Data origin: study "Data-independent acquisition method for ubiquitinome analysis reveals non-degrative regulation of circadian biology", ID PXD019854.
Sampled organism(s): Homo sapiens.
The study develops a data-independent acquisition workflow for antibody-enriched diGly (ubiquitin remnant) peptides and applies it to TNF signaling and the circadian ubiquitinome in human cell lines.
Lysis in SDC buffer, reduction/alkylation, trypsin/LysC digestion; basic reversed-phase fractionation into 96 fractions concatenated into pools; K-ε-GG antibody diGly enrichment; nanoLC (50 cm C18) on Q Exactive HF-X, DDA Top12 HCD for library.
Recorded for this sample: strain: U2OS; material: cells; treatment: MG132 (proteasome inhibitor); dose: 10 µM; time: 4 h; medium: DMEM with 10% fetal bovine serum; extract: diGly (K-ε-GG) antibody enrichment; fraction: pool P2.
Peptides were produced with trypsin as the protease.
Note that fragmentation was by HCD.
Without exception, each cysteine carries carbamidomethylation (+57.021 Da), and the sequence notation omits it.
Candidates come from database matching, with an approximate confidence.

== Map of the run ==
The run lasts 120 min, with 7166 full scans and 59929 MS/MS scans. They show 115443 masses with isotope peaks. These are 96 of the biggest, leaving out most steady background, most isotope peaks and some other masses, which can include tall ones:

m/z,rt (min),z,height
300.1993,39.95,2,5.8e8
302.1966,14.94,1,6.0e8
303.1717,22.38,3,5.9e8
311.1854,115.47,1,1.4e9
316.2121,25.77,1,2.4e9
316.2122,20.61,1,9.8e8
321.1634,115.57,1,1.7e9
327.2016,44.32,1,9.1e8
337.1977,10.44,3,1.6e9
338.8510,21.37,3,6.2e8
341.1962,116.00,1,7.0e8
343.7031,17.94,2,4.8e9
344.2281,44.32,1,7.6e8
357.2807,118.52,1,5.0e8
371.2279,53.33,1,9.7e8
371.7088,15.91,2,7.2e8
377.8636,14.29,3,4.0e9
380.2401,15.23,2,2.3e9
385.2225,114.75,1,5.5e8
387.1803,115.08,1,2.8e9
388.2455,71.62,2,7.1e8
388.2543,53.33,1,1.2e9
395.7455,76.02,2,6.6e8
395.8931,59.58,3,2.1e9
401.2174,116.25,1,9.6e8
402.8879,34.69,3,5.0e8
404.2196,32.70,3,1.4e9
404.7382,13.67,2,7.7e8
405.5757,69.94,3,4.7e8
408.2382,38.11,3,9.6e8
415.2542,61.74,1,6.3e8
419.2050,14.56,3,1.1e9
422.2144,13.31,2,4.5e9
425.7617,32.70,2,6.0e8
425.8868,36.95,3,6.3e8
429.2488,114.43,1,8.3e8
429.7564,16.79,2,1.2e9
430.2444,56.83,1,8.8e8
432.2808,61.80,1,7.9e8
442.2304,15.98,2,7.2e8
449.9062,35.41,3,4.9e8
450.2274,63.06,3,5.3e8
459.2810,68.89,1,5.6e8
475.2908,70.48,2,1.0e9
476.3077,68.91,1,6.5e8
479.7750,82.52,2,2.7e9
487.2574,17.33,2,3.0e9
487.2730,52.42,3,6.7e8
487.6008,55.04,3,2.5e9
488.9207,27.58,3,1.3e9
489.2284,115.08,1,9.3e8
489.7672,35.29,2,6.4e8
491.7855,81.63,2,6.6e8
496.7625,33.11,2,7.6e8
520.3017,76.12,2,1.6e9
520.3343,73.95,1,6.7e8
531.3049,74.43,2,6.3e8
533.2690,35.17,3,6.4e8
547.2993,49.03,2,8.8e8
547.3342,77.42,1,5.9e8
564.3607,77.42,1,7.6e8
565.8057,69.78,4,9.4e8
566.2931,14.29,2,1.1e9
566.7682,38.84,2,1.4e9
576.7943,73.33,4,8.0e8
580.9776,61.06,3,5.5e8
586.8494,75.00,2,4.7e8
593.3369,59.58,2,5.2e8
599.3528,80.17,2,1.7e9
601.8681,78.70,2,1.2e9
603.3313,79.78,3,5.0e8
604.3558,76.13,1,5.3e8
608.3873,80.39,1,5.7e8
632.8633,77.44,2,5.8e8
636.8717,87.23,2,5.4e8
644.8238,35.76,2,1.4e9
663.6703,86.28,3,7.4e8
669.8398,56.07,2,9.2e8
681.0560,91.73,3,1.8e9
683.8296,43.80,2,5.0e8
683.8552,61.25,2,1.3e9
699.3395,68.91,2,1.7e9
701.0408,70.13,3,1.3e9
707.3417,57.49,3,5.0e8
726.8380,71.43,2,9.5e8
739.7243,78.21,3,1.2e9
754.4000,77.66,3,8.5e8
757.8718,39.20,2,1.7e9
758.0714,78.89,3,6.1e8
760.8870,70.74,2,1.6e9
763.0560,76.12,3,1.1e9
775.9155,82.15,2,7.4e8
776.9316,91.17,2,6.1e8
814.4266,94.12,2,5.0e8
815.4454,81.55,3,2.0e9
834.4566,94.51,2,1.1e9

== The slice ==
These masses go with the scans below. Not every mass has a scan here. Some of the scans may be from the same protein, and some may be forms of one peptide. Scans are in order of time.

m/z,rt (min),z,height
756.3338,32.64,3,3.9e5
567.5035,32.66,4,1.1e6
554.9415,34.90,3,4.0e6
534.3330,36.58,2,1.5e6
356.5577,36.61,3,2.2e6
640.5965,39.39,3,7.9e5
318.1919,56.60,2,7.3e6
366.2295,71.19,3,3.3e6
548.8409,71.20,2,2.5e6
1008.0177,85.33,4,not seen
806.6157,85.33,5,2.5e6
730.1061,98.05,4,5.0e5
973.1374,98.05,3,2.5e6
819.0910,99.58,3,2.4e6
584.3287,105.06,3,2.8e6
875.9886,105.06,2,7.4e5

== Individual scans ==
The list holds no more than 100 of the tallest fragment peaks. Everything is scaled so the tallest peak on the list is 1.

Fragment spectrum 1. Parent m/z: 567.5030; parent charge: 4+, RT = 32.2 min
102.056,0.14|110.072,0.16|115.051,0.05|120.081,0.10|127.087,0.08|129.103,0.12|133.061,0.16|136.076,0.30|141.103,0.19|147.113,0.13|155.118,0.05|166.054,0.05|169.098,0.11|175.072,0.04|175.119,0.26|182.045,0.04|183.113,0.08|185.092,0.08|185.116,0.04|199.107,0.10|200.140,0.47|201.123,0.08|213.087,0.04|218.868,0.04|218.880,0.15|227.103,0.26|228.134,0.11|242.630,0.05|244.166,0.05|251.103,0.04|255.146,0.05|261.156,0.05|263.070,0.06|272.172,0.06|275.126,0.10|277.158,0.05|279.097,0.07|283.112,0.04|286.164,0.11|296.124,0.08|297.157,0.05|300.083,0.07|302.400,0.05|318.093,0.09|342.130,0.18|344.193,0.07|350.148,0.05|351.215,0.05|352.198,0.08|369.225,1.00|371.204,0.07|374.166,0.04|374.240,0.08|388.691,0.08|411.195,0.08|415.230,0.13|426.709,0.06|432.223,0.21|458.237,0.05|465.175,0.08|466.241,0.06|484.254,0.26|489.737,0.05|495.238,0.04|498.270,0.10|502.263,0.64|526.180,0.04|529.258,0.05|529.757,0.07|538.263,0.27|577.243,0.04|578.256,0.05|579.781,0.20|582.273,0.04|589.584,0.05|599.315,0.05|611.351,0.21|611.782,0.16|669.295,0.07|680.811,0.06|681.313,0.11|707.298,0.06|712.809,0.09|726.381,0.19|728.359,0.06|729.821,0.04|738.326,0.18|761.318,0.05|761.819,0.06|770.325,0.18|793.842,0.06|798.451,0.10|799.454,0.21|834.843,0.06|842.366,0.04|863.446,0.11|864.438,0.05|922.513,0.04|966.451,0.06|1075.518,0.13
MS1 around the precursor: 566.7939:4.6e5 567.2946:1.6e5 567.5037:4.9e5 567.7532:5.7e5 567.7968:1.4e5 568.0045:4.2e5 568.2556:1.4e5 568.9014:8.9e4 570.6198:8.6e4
Call: K(gg)TASPEDSDM(ox)PDHDLEPPR, probability 99%
Protein: E3 ubiquitin-protein ligase UBR5 (UBR5, O95071)
Fragment matches: {"175.12": "y1", "272.17": "y2", "369.23": "y3", "185.12": "y3(2+)", "498.27": "y4", "611.35": "y5", "726.38": "y6", "863.45": "y7", "432.22": "y7(2+)", "489.74": "y8(2+)", "1075.52": "y9", "538.26": "y9(2+)", "611.78": "y10(2+)", "669.30": "y11(2+)", "712.81": "y12(2+)", "770.33": "y13(2+)", "834.84": "y14(2+)", "344.19": "b2", "415.23": "b3", "502.26": "b4", "599.32": "b5", "728.36": "b6", "255.15": "y2-NH3", "351.22": "y3-H2O", "352.20": "y3-NH3", "529.26": "y9-H2O(2+)", "579.78": "y10-CH4SO(2+)", "680.81": "y12-CH4SO(2+)", "738.33": "y13-CH4SO(2+)", "761.32": "y13-H2O(2+)", "484.25": "b4-H2O", "242.63": "b4-H2O(2+)", "185.09": "SP internal", "199.11": "PE-CO internal", "213.09": "PD internal", "227.10": "PE internal", "263.07": "DM(ox) internal", "300.08": "DSD-H2O internal", "318.09": "DSD internal", "342.13": "PED internal", "350.15": "PDH internal", "465.18": "PDHD internal", "578.26": "PDHDL internal", "707.30": "PDHDLE internal", "102.06": "E immonium", "110.07": "H immonium", "529.76": "y9-H2O(2+) 13C", "681.31": "y12-CH4SO(2+) 13C", "761.82": "y13-H2O(2+) 13C"}

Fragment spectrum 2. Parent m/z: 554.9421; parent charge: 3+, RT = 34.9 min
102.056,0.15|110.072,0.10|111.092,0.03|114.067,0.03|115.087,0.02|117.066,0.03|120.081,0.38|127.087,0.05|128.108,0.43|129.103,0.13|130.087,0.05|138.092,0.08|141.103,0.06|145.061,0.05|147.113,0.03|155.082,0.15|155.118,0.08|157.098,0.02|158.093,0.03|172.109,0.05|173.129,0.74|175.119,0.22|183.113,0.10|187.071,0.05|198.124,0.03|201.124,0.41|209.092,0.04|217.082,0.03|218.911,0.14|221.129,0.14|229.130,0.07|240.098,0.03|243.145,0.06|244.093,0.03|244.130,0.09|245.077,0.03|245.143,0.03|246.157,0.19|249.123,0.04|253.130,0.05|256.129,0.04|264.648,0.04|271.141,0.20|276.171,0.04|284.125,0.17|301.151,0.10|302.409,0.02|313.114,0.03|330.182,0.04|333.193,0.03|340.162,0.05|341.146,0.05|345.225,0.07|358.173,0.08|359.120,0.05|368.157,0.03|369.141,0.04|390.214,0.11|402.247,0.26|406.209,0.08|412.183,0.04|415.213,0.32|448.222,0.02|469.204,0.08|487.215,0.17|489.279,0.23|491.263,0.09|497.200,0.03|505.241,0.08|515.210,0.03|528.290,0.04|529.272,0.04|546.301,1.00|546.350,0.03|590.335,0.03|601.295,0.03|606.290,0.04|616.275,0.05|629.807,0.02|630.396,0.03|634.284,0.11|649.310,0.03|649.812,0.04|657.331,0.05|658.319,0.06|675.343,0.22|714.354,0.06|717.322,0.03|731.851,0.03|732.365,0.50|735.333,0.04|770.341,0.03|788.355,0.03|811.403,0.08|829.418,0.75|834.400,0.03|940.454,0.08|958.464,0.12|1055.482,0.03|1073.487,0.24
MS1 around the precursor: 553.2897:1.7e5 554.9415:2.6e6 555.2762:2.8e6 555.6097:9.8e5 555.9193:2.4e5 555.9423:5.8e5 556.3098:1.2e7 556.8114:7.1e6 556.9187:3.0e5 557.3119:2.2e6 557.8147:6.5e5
Call: VTFK(gg)DEPGEGSGVAR, probability 99%
Protein: E3 ubiquitin-protein ligase UBR5 (UBR5, O95071)
Fragment matches: {"175.12": "y1", "246.16": "y2", "345.23": "y3", "402.25": "y4", "489.28": "y5", "245.14": "y5(2+)", "546.30": "y6", "675.34": "y7", "732.37": "y8", "829.42": "y9", "415.21": "y9(2+)", "958.46": "y10", "1073.49": "y11", "658.32": "y12(2+)", "731.85": "y13(2+)", "201.12": "b2", "590.34": "b4", "834.40": "b6", "158.09": "y1-NH3", "229.13": "y2-NH3", "528.29": "y6-H2O", "529.27": "y6-NH3", "264.65": "y6-H2O(2+)", "657.33": "y7-H2O", "714.35": "y8-H2O", "358.17": "y8-NH3(2+)", "811.40": "y9-H2O", "406.21": "y9-H2O(2+)", "940.45": "y10-H2O", "1055.48": "y11-H2O", "649.31": "y12-H2O(2+)", "183.11": "b2-H2O", "330.18": "b3-H2O", "173.13": "a2", "117.07": "GS-CO internal", "127.09": "PG-CO internal", "129.10": "GV-CO internal", "145.06": "GS internal", "155.08": "PG internal", "157.10": "GV internal", "187.07": "GE internal", "217.08": "DE-CO internal", "221.13": "TF-CO internal", "244.09": "GEG internal", "244.13": "SGV internal", "245.08": "DE internal", "249.12": "TF internal", "284.13": "EPG internal", "301.15": "GSGV internal", "341.15": "PGEG internal", "390.21": "FK(gg) internal", "469.20": "K(gg)DE-H2O internal", "487.22": "K(gg)DE internal", "491.26": "TFK(gg) internal", "505.24": "FK(gg)D internal", "606.29": "TFK(gg)D internal", "634.28": "FK(gg)DE internal", "102.06": "E immonium", "120.08": "F immonium", "649.81": "y12-H2O(2+) 13C"}

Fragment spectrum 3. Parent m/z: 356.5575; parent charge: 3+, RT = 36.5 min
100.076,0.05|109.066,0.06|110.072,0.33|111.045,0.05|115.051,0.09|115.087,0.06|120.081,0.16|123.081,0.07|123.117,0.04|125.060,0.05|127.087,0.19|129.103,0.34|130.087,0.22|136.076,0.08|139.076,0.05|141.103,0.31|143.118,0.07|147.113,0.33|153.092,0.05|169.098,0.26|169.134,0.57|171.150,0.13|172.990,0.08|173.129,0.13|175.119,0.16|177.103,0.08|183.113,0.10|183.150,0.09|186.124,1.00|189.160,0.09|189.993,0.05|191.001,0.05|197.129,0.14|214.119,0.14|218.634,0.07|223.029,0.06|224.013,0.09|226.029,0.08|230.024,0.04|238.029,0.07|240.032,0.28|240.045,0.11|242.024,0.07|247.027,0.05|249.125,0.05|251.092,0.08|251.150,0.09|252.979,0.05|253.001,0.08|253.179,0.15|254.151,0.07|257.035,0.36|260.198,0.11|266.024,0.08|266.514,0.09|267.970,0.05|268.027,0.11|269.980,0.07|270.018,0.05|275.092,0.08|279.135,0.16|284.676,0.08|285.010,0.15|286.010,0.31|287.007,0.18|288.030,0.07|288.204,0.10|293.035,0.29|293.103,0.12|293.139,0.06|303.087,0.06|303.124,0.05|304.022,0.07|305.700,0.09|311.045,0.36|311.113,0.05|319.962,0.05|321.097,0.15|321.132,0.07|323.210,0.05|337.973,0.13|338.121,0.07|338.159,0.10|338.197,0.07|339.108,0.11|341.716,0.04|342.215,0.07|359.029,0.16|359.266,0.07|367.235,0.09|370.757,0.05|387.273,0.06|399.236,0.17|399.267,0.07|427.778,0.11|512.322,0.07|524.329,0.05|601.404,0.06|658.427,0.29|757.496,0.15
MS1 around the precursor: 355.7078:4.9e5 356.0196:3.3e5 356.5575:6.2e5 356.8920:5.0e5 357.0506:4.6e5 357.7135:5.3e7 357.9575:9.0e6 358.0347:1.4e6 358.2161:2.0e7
Call: NVPVGK(gg)VLK, probability 99%
Protein: E3 ubiquitin-protein ligase UBR5 (UBR5, O95071)
Fragment matches: {"147.11": "y1", "260.20": "y2", "359.27": "y3", "601.40": "y4", "658.43": "y5", "757.50": "y6", "427.78": "y7(2+)", "214.12": "b2", "129.10": "y1-H2O", "130.09": "y1-NH3", "186.12": "a2"}

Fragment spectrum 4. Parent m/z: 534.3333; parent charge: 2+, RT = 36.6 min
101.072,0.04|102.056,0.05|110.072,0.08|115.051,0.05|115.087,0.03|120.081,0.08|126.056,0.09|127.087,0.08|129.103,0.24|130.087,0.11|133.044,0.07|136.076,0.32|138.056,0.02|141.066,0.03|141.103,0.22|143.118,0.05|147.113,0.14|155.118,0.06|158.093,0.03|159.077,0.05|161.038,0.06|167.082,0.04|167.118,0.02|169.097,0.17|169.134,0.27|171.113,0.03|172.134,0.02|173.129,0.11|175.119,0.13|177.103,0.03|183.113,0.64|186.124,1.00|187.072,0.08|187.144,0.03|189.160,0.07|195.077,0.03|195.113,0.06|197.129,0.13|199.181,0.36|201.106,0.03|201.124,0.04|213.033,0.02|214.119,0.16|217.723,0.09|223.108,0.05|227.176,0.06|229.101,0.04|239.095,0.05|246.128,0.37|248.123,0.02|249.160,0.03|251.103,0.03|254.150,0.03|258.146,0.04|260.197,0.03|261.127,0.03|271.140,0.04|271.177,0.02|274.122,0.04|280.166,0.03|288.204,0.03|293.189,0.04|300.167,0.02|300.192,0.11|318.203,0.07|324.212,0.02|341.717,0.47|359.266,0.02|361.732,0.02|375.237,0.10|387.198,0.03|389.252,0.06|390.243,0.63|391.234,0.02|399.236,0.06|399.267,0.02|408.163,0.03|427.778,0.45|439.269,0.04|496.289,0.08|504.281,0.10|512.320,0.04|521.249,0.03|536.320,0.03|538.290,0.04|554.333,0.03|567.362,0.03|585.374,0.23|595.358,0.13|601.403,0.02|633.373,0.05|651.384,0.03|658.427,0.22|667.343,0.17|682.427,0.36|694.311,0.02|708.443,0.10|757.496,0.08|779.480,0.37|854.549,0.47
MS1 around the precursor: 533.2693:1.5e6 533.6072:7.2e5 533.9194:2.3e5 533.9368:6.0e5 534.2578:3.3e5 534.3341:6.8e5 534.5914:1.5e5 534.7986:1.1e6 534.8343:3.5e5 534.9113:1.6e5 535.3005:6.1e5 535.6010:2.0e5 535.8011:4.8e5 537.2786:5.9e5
The same neutral mass as scan 3, in a different charge state and at about the same time. The peaks in common include scan 3's b2, y1, y2, y3, y4, y5, y6 and y7(2+).
Call: NVPVGK(gg)VLK, probability 99%
Protein: E3 ubiquitin-protein ligase UBR5 (UBR5, O95071)
Fragment matches: {"147.11": "y1", "260.20": "y2", "359.27": "y3", "601.40": "y4", "658.43": "y5", "757.50": "y6", "854.55": "y7", "427.78": "y7(2+)", "214.12": "b2", "129.10": "y1-H2O", "130.09": "y1-NH3", "186.12": "a2", "254.15": "PVG internal", "399.24": "VGK(gg) internal", "496.29": "PVGK(gg) internal", "512.32": "GK(gg)VL internal", "595.36": "PVGK(gg)V internal", "708.44": "PVGK(gg)VL internal"}

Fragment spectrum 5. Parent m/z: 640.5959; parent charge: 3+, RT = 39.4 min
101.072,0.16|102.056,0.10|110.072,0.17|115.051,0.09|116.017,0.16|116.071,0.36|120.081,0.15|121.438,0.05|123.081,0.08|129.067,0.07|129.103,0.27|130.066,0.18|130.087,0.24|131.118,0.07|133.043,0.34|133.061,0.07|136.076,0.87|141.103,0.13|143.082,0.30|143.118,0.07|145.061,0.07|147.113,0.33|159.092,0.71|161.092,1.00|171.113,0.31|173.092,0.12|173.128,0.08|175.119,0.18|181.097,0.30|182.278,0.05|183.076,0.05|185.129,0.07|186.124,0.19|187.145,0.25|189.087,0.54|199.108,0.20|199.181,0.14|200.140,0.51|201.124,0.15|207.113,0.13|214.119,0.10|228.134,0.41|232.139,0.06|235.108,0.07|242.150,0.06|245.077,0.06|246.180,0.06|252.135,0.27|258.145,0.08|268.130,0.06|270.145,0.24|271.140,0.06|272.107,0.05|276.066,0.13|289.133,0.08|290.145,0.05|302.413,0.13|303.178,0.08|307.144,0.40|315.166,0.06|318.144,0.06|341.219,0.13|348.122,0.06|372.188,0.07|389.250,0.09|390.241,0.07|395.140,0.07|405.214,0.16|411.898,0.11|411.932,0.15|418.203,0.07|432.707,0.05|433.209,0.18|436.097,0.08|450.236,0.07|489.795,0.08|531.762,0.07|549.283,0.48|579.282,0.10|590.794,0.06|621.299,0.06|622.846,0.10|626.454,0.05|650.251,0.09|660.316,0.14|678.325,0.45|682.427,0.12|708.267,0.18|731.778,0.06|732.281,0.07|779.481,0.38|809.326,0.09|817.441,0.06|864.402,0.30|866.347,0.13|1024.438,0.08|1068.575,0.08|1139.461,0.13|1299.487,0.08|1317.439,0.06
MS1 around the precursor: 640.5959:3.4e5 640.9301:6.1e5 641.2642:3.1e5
Call: TSPTAYCDCWEK(gg)CK, probability 99%
Protein: E3 ubiquitin-protein ligase UBR5 (UBR5, O95071)
Fragment matches: {"147.11": "y1", "307.14": "y2", "549.28": "y3", "678.33": "y4", "864.40": "y5", "432.71": "y5(2+)", "1024.44": "y6", "1139.46": "y7", "1299.49": "y8", "650.25": "y8(2+)", "731.78": "y9(2+)", "866.35": "y12(2+)", "189.09": "b2", "129.10": "y1-H2O", "130.09": "y1-NH3", "289.13": "y2-H2O", "660.32": "y4-H2O", "268.13": "b3-H2O", "161.09": "a2", "258.15": "a3", "252.14": "PTA-H2O internal", "270.15": "PTA internal", "395.14": "AYC internal", "433.21": "PTAY internal", "436.10": "CDC internal", "708.27": "PTAYCD internal", "102.06": "E immonium", "133.04": "C(cam) immonium", "136.08": "Y immonium", "159.09": "W immonium", "732.28": "y9(2+) 13C"}

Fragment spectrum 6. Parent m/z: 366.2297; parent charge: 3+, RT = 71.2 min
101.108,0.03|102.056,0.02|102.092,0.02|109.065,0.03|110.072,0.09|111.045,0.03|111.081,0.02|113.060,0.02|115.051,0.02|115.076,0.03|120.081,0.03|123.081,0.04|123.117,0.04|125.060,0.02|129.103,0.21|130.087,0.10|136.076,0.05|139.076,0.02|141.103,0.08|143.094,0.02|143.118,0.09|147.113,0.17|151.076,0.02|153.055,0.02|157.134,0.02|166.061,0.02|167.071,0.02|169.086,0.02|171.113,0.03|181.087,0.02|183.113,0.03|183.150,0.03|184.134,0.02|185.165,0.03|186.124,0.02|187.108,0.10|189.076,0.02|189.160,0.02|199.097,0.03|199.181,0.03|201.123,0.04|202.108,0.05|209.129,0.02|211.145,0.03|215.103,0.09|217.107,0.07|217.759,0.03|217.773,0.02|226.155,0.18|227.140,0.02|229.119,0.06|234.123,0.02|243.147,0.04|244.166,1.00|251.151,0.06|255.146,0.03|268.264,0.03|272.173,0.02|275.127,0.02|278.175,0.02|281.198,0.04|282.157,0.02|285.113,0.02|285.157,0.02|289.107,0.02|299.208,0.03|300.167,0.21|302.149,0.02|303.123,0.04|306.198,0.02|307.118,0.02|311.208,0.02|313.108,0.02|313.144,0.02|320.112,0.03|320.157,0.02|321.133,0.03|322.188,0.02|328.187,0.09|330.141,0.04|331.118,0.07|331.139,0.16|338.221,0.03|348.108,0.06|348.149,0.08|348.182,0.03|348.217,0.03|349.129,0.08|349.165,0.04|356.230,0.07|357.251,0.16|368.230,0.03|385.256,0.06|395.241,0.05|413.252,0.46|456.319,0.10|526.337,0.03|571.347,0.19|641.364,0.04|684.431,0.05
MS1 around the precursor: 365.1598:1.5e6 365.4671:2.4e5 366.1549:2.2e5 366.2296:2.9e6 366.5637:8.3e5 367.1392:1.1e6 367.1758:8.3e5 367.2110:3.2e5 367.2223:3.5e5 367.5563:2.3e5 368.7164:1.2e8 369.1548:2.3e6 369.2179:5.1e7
Call: K(gg)GLLDVLPK, probability 99%
Protein: E3 ubiquitin-protein ligase UBR5 (UBR5, O95071)
Fragment matches: {"147.11": "y1", "244.17": "y2", "357.25": "y3", "456.32": "y4", "571.35": "y5", "684.43": "y6", "300.17": "b2", "413.25": "b3", "526.34": "b4", "641.36": "b5", "129.10": "y1-H2O", "130.09": "y1-NH3", "226.16": "y2-H2O", "227.14": "y2-NH3", "282.16": "b2-H2O", "395.24": "b3-H2O", "272.17": "a2", "385.26": "a3", "143.12": "GL-CO internal", "171.11": "GL internal", "183.15": "LP-CO internal", "187.11": "DV-CO internal", "201.12": "LD-CO internal", "211.15": "LP internal", "215.10": "DV internal", "229.12": "LD internal", "328.19": "LDV internal", "101.11": "K immonium"}

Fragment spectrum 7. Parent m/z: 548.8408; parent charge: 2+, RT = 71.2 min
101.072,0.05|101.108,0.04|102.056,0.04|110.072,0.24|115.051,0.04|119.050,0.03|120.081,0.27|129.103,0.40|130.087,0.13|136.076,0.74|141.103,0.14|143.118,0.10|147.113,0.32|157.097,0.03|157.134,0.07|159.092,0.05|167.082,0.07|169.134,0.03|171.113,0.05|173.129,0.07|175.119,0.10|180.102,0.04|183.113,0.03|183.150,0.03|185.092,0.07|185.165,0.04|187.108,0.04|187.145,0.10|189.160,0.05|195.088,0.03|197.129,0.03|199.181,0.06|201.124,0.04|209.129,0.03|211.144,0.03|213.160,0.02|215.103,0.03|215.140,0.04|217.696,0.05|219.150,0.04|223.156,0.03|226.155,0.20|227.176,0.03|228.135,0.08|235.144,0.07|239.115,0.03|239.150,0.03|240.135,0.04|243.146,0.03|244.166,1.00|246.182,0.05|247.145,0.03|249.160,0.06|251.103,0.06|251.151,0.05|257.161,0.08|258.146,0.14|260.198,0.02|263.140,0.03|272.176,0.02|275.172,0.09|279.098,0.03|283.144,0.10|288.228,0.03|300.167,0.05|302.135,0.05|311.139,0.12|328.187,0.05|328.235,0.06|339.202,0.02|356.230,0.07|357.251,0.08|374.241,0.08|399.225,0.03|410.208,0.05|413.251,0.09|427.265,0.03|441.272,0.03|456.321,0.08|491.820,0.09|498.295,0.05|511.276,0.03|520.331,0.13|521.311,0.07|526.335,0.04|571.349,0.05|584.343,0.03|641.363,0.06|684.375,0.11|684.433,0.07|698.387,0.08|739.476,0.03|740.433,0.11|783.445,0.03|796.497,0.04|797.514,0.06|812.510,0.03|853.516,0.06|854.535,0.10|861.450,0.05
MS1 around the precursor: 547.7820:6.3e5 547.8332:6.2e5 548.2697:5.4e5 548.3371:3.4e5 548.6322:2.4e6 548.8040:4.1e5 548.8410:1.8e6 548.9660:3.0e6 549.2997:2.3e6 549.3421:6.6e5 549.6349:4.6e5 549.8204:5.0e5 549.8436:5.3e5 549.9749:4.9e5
Same neutral mass as scan 6, in a different charge state and at about the same time. Recurring here: scan 6's b4, b5, y1, y2, y3, y4, y5 and y6.
Call: K(gg)GLLDVLPK, probability 99%
Protein: E3 ubiquitin-protein ligase UBR5 (UBR5, O95071)
Fragment matches: {"147.11": "y1", "244.17": "y2", "357.25": "y3", "456.32": "y4", "571.35": "y5", "684.43": "y6", "797.51": "y7", "854.54": "y8", "300.17": "b2", "413.25": "b3", "526.34": "b4", "641.36": "b5", "740.43": "b6", "853.52": "b7", "427.27": "b7(2+)", "129.10": "y1-H2O", "130.09": "y1-NH3", "226.16": "y2-H2O", "283.14": "b2-NH3", "272.18": "a2", "328.19": "LDV internal", "399.23": "GLLD internal", "441.27": "LLDV internal", "101.11": "K immonium"}

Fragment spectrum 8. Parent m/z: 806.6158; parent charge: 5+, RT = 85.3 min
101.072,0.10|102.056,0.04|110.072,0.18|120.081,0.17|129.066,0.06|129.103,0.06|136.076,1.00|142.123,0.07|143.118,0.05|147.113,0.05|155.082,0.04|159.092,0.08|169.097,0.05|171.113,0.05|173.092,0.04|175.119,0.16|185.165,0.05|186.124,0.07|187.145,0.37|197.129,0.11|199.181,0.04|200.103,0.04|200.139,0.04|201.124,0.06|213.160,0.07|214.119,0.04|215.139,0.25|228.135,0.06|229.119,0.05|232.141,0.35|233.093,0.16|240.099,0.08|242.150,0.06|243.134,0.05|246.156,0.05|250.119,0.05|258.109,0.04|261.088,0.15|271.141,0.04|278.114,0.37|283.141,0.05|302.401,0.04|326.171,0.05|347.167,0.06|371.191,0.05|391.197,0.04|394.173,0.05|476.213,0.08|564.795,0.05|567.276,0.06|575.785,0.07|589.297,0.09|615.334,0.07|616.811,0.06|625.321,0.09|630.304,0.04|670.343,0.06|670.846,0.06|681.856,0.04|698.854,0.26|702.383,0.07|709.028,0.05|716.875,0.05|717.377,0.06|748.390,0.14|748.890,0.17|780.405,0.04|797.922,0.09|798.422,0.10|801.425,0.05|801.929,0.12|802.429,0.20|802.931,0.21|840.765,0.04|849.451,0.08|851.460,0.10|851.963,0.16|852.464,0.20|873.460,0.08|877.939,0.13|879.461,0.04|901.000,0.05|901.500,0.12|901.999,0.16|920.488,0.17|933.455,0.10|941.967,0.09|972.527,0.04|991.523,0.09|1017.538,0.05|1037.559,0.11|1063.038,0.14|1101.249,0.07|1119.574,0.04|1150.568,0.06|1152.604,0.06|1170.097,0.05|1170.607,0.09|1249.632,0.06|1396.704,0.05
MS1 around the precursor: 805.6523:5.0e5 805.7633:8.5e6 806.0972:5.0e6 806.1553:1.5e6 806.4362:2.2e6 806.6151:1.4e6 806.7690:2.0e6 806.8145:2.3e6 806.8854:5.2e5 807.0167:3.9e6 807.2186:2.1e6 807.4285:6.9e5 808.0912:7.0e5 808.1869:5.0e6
Call: YNLNSHPPLNVLEQATIK(gg)QCVVGPNHAAFLLEDGR, probability 99%
Protein: E3 ubiquitin-protein ligase UBR5 (UBR5, O95071)
Fragment matches: {"175.12": "y1", "232.14": "y2", "347.17": "y3", "476.21": "y4", "589.30": "y5", "702.38": "y6", "849.45": "y7", "920.49": "y8", "991.52": "y9", "564.80": "y10(2+)", "670.34": "y12(2+)", "1396.70": "y13", "698.85": "y13(2+)", "748.39": "y14(2+)", "797.92": "y15(2+)", "877.94": "y16(2+)", "941.97": "y17(2+)", "1063.04": "y18(2+)", "709.03": "y18(3+)", "1119.57": "y19(2+)", "1170.10": "y20(2+)", "780.41": "y20(3+)", "278.11": "b2", "391.20": "b3", "1150.57": "b10", "575.79": "b10(2+)", "1249.63": "b11", "625.32": "b11(2+)", "681.86": "b12(2+)", "933.46": "y17-NH3(2+)", "261.09": "b2-NH3", "567.28": "b10-NH3(2+)", "616.81": "b11-NH3(2+)", "250.12": "a2", "155.08": "GP internal", "173.09": "AT internal", "185.17": "VL-CO internal", "186.12": "NV-CO internal", "187.15": "TI-CO internal", "197.13": "TI-H2O internal", "200.10": "QA internal", "200.14": "NL-CO internal", "213.16": "VL internal", "214.12": "NV internal", "215.14": "TI internal", "228.14": "NL internal", "240.10": "EQ-H2O internal", "243.13": "LE internal", "258.11": "EQ internal", "371.19": "LEQ internal", "630.30": "K(gg)QCV internal", "101.07": "Q immonium", "102.06": "E immonium", "110.07": "H immonium", "120.08": "F immonium", "136.08": "Y immonium", "670.85": "y12(2+) 13C", "748.89": "y14(2+) 13C", "798.42": "y15(2+) 13C", "1170.61": "y20(2+) 13C"}

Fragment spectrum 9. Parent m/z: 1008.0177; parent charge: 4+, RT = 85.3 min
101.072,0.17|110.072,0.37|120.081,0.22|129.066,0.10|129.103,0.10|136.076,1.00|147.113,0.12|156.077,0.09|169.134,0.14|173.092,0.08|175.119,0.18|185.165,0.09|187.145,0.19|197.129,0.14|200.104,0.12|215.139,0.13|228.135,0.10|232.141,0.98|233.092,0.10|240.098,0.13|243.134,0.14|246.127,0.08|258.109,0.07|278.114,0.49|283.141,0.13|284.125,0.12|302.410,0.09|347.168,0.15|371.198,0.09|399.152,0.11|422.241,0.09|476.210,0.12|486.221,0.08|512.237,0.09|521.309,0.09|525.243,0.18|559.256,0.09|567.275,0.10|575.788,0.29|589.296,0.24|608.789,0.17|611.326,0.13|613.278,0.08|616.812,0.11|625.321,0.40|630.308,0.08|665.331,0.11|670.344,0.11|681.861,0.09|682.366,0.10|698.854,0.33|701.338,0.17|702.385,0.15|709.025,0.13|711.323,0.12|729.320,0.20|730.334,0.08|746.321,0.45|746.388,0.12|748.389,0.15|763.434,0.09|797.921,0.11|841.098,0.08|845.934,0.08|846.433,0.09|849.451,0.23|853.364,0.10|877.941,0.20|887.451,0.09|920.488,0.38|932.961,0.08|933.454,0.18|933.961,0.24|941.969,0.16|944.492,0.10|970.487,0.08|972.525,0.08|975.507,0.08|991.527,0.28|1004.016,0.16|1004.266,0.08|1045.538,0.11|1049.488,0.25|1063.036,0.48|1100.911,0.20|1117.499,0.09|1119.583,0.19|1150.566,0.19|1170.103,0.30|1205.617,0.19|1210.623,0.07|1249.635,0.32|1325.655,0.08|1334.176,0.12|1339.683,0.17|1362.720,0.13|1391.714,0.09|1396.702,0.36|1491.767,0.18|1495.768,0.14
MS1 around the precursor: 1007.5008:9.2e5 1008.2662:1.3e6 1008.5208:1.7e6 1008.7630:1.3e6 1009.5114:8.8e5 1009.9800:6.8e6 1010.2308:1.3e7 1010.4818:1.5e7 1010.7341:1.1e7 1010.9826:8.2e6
Same neutral mass as scan 8, in a different charge state and at about the same time. Recurring here: that scan's y14(2+), y15(2+), y16(2+), y17(2+), y18(2+), y18(3+), y19(2+) and y20(2+).
Call: YNLNSHPPLNVLEQATIK(gg)QCVVGPNHAAFLLEDGR, probability 99%
Protein: E3 ubiquitin-protein ligase UBR5 (UBR5, O95071)
Fragment matches: {"175.12": "y1", "232.14": "y2", "347.17": "y3", "476.21": "y4", "589.30": "y5", "702.39": "y6", "849.45": "y7", "920.49": "y8", "991.53": "y9", "1339.68": "y12", "670.34": "y12(2+)", "1396.70": "y13", "698.85": "y13(2+)", "1495.77": "y14", "748.39": "y14(2+)", "797.92": "y15(2+)", "877.94": "y16(2+)", "941.97": "y17(2+)", "1063.04": "y18(2+)", "709.03": "y18(3+)", "1119.58": "y19(2+)", "1170.10": "y20(2+)", "1205.62": "y21(2+)", "1334.18": "y23(2+)", "1100.91": "y29(3+)", "278.11": "b2", "1150.57": "b10", "575.79": "b10(2+)", "1249.64": "b11", "625.32": "b11(2+)", "1362.72": "b12", "681.86": "b12(2+)", "1491.77": "b13", "746.39": "b13(2+)", "845.93": "b15(2+)", "932.96": "y17-H2O(2+)", "933.45": "y17-NH3(2+)", "1325.66": "y23-NH3(2+)", "711.32": "b6-H2O", "567.28": "b10-NH3(2+)", "616.81": "b11-NH3(2+)", "887.45": "b16-H2O(2+)", "944.49": "b17-NH3(2+)", "173.09": "AT internal", "187.15": "TI-CO internal", "197.13": "TI-H2O internal", "200.10": "QA internal", "215.14": "TI internal", "228.14": "NL internal", "240.10": "EQ-H2O internal", "243.13": "LE internal", "258.11": "EQ internal", "422.24": "PPLN internal", "521.31": "PPLNV internal", "630.31": "K(gg)QCV internal", "101.07": "Q immonium", "110.07": "H immonium", "120.08": "F immonium", "136.08": "Y immonium", "682.37": "b12(2+) 13C", "846.43": "b15(2+) 13C", "933.96": "y17-NH3(2+) 13C"}

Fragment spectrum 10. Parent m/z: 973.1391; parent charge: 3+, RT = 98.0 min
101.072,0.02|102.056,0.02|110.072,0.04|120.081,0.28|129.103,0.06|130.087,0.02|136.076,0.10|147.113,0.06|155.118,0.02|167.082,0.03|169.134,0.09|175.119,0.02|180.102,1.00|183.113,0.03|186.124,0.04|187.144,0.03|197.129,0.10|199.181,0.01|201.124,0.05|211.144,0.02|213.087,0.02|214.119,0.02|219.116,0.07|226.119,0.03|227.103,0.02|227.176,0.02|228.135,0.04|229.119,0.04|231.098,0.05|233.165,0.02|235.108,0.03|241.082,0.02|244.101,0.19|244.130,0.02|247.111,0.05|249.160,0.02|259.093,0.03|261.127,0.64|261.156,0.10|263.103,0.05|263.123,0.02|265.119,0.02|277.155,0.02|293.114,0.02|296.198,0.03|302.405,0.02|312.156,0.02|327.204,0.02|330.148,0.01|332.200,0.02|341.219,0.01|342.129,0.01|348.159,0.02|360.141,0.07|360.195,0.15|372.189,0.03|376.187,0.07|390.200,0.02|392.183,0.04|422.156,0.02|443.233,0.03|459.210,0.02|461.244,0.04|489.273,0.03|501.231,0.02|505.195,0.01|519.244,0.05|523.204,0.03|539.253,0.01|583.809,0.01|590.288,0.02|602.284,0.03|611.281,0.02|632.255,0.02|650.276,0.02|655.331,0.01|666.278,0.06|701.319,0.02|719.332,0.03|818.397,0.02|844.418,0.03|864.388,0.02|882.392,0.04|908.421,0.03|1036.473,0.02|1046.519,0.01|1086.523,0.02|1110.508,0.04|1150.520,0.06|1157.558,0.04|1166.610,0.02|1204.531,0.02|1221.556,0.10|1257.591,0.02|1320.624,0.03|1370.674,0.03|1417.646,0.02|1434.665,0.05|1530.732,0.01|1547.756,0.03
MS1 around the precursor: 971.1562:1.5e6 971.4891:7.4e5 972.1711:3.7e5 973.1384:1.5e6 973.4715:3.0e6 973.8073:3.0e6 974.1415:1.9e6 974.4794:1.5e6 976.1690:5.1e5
Call: LM(ox)VTEEYIDFLLNVANQK(gg)M(ox)EENK, probability 99%
Protein: tRNA wybutosine-synthesizing protein 3 homolog (TYW3, Q6IPR3)
Fragment matches: {"147.11": "y1", "261.16": "y2", "390.20": "y3", "519.24": "y4", "666.28": "y5", "908.42": "y6", "1036.47": "y7", "1150.52": "y8", "1221.56": "y9", "611.28": "y9(2+)", "1320.62": "y10", "1434.67": "y11", "1547.76": "y12", "261.13": "b2", "360.20": "b3", "461.24": "b4", "590.29": "b5", "719.33": "b6", "882.39": "b7", "1110.51": "b9", "1370.67": "b11", "129.10": "y1-H2O", "130.09": "y1-NH3", "244.13": "y2-NH3", "372.19": "y3-H2O", "501.23": "y4-H2O", "844.42": "y6-CH4SO", "1086.52": "y8-CH4SO", "1157.56": "y9-CH4SO", "1204.53": "y9-NH3", "602.28": "y9-H2O(2+)", "1417.65": "y11-NH3", "1530.73": "y12-NH3", "197.13": "b2-CH4SO", "296.20": "b3-CH4SO", "443.23": "b4-H2O", "655.33": "b6-CH4SO", "701.32": "b6-H2O", "818.40": "b7-CH4SO", "864.39": "b7-H2O", "332.20": "a3", "183.11": "VT-H2O internal", "186.12": "NV-CO internal", "199.18": "LL-CO internal", "201.12": "VT internal", "213.09": "TE-H2O internal", "214.12": "NV internal", "219.12": "M(ox)V-CO internal", "227.18": "LL internal", "228.14": "LN internal", "229.12": "ID internal", "231.10": "TE internal", "235.11": "DF-CO internal", "241.08": "EE-H2O internal", "247.11": "M(ox)V internal", "249.16": "YI-CO internal", "259.09": "EE internal", "263.10": "DF internal", "265.12": "EY-CO internal", "277.16": "YI internal", "293.11": "EY internal", "327.20": "LNV internal", "330.15": "M(ox)VT-H2O internal", "341.22": "LLN internal", "342.13": "TEE-H2O internal", "348.16": "M(ox)VT internal", "360.14": "TEE internal", "376.19": "IDF internal", "392.18": "YID internal", "422.16": "EEY internal", "459.21": "VTEE internal", "489.27": "IDFL internal", "523.20": "TEEY internal", "539.25": "YIDF internal", "101.07": "Q immonium", "102.06": "E immonium", "120.08": "F immonium", "136.08": "Y immonium"}

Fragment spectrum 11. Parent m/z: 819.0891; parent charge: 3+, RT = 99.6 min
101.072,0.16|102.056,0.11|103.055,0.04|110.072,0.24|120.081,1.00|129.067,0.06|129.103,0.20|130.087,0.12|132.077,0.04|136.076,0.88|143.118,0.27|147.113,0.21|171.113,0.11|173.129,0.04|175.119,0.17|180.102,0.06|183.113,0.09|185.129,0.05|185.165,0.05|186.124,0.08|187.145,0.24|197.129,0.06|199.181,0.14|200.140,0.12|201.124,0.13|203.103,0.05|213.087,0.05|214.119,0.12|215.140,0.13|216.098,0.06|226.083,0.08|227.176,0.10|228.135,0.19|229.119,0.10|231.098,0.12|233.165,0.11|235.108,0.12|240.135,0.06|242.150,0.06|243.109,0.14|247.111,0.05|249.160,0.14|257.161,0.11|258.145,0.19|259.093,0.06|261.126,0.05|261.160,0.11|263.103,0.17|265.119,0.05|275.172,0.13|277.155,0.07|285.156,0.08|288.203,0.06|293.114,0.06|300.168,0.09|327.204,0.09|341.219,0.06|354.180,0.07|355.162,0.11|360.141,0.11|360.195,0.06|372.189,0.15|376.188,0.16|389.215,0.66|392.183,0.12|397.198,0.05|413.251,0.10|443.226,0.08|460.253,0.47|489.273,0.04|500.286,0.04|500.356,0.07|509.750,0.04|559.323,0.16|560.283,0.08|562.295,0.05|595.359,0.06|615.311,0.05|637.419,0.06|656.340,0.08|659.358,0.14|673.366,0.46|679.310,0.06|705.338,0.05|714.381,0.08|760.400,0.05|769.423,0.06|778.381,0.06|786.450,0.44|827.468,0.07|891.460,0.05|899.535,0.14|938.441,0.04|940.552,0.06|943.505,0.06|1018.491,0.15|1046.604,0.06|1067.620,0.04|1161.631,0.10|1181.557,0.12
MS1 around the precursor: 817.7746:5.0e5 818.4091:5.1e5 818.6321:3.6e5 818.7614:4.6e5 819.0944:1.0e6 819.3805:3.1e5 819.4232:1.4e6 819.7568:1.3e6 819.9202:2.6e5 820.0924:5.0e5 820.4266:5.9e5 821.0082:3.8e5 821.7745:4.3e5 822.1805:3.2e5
Call: GK(gg)LM(ox)VTEEYIDFLLNVANQK, probability 99%
Protein: tRNA wybutosine-synthesizing protein 3 homolog (TYW3, Q6IPR3)
Fragment matches: {"147.11": "y1", "275.17": "y2", "389.22": "y3", "460.25": "y4", "559.32": "y5", "673.37": "y6", "786.45": "y7", "899.54": "y8", "1046.60": "y9", "1161.63": "y10", "300.17": "b2", "413.25": "b3", "560.28": "b4", "659.36": "b5", "760.40": "b6", "1018.49": "b8", "509.75": "b8(2+)", "1181.56": "b9", "705.34": "b11(2+)", "129.10": "y1-H2O", "130.09": "y1-NH3", "257.16": "y2-H2O", "258.15": "y2-NH3", "372.19": "y3-NH3", "443.23": "y4-NH3", "656.34": "y6-NH3", "769.42": "y7-NH3", "595.36": "b5-CH4SO", "143.12": "VA-CO internal", "171.11": "VA internal", "173.13": "VT-CO internal", "183.11": "VT-H2O internal", "186.12": "NV-CO internal", "199.18": "LL-CO internal", "200.14": "LN-CO internal", "201.12": "VT internal", "203.10": "TE-CO internal", "213.09": "TE-H2O internal", "214.12": "NV internal", "227.18": "LL internal", "228.14": "LN internal", "229.12": "ID internal", "231.10": "TE internal", "233.17": "FL-CO internal", "235.11": "DF-CO internal", "243.11": "NQ internal", "247.11": "M(ox)V internal", "249.16": "YI-CO internal", "259.09": "EE internal", "261.13": "LM(ox) internal", "261.16": "FL internal", "263.10": "DF internal", "265.12": "EY-CO internal", "277.16": "YI internal", "285.16": "NVA internal", "293.11": "EY internal", "327.20": "LNV internal", "341.22": "LLN internal", "360.14": "TEE internal", "360.20": "LM(ox)V internal", "376.19": "IDF internal", "392.18": "YID internal", "489.27": "IDFL internal", "101.07": "Q immonium", "102.06": "E immonium", "120.08": "F immonium", "136.08": "Y immonium"}

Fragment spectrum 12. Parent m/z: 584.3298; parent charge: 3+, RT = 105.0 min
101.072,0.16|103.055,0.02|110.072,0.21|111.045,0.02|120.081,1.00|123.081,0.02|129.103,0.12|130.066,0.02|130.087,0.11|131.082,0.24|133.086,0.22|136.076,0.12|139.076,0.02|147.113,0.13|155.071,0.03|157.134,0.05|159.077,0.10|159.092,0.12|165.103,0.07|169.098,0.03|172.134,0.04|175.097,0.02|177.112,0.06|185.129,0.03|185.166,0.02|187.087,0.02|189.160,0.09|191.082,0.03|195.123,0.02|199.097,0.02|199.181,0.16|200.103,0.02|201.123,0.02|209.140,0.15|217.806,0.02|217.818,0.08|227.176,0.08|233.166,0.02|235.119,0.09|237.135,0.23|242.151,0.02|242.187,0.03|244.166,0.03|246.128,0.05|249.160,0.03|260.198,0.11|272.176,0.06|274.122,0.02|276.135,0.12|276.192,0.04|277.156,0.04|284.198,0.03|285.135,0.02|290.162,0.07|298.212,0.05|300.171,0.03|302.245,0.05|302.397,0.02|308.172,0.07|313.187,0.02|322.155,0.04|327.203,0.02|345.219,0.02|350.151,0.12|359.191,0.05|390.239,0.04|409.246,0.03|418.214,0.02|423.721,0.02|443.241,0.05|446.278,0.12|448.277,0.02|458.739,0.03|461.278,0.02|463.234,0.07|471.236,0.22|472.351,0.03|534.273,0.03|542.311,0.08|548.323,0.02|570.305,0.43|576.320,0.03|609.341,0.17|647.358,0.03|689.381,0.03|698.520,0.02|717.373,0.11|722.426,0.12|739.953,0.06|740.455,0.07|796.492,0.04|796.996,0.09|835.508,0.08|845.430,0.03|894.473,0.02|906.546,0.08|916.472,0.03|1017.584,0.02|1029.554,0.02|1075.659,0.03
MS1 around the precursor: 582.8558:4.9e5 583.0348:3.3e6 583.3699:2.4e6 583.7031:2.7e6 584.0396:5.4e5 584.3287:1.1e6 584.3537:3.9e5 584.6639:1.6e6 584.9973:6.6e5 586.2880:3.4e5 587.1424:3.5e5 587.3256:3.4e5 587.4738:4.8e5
Call: HVAYVFQALIYWIK, probability 99%
Protein: E3 ubiquitin-protein ligase UBR5 (UBR5, O95071)
Fragment matches: {"147.11": "y1", "260.20": "y2", "446.28": "y3", "609.34": "y4", "722.43": "y5", "835.51": "y6", "906.55": "y7", "237.14": "b2", "308.17": "b3", "471.24": "b4", "570.31": "b5", "717.37": "b6", "359.19": "b6(2+)", "845.43": "b7", "916.47": "b8", "458.74": "b8(2+)", "1029.55": "b9", "129.10": "y1-H2O", "130.09": "y1-NH3", "242.19": "y2-H2O", "1017.58": "y8-NH3", "290.16": "b3-H2O", "209.14": "a2", "443.24": "a4", "542.31": "a5", "689.38": "a6", "157.13": "AL-CO internal", "185.13": "AL internal", "199.18": "LI-CO internal", "200.10": "QA internal", "227.18": "LI internal", "249.16": "IY-CO internal", "272.18": "WI-CO internal", "276.14": "FQ internal", "277.16": "IY internal", "298.21": "ALI internal", "300.17": "WI internal", "313.19": "QAL internal", "322.16": "YW-CO internal", "350.15": "YW internal", "390.24": "LIY internal", "461.28": "ALIY internal", "463.23": "IYW internal", "576.32": "LIYW internal", "101.07": "Q immonium", "110.07": "H immonium", "120.08": "F immonium", "136.08": "Y immonium", "159.09": "W immonium"}

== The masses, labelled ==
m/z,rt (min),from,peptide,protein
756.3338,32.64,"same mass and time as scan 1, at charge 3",K(gg)TASPEDSDM(ox)PDHDLEPPR,UBR5
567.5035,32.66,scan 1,K(gg)TASPEDSDM(ox)PDHDLEPPR,UBR5
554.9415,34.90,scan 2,VTFK(gg)DEPGEGSGVAR,UBR5
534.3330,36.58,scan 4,NVPVGK(gg)VLK,UBR5
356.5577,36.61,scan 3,NVPVGK(gg)VLK,UBR5
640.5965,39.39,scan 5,TSPTAYCDCWEK(gg)CK,UBR5
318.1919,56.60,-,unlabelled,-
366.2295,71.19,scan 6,K(gg)GLLDVLPK,UBR5
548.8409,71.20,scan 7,K(gg)GLLDVLPK,UBR5
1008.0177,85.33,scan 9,YNLNSHPPLNVLEQATIK(gg)QCVVGPNHAAFLLEDGR,UBR5
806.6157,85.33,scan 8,YNLNSHPPLNVLEQATIK(gg)QCVVGPNHAAFLLEDGR,UBR5
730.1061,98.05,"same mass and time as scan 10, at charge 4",LM(ox)VTEEYIDFLLNVANQK(gg)M(ox)EENK,TYW3
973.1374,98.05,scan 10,LM(ox)VTEEYIDFLLNVANQK(gg)M(ox)EENK,TYW3
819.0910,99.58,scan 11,GK(gg)LM(ox)VTEEYIDFLLNVANQK,TYW3
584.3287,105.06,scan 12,HVAYVFQALIYWIK,UBR5
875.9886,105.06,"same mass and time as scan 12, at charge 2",HVAYVFQALIYWIK,UBR5

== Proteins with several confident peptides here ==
- Scans 1, 2, 3, 4, 5, 6, 7, 8, 9 and 12: 7 peptides of E3 ubiquitin-protein ligase UBR5 (UBR5, O95071). These scans cover residues 32-66, 664-672, 1226-1239, 1305-1323, 1946-1959, 2279-2293 and 2656-2664 of its 2799 residues.
- Scans 10 and 11: 2 peptides of tRNA wybutosine-synthesizing protein 3 homolog (TYW3, Q6IPR3). These scans cover residues 158-182 of its 259 residues.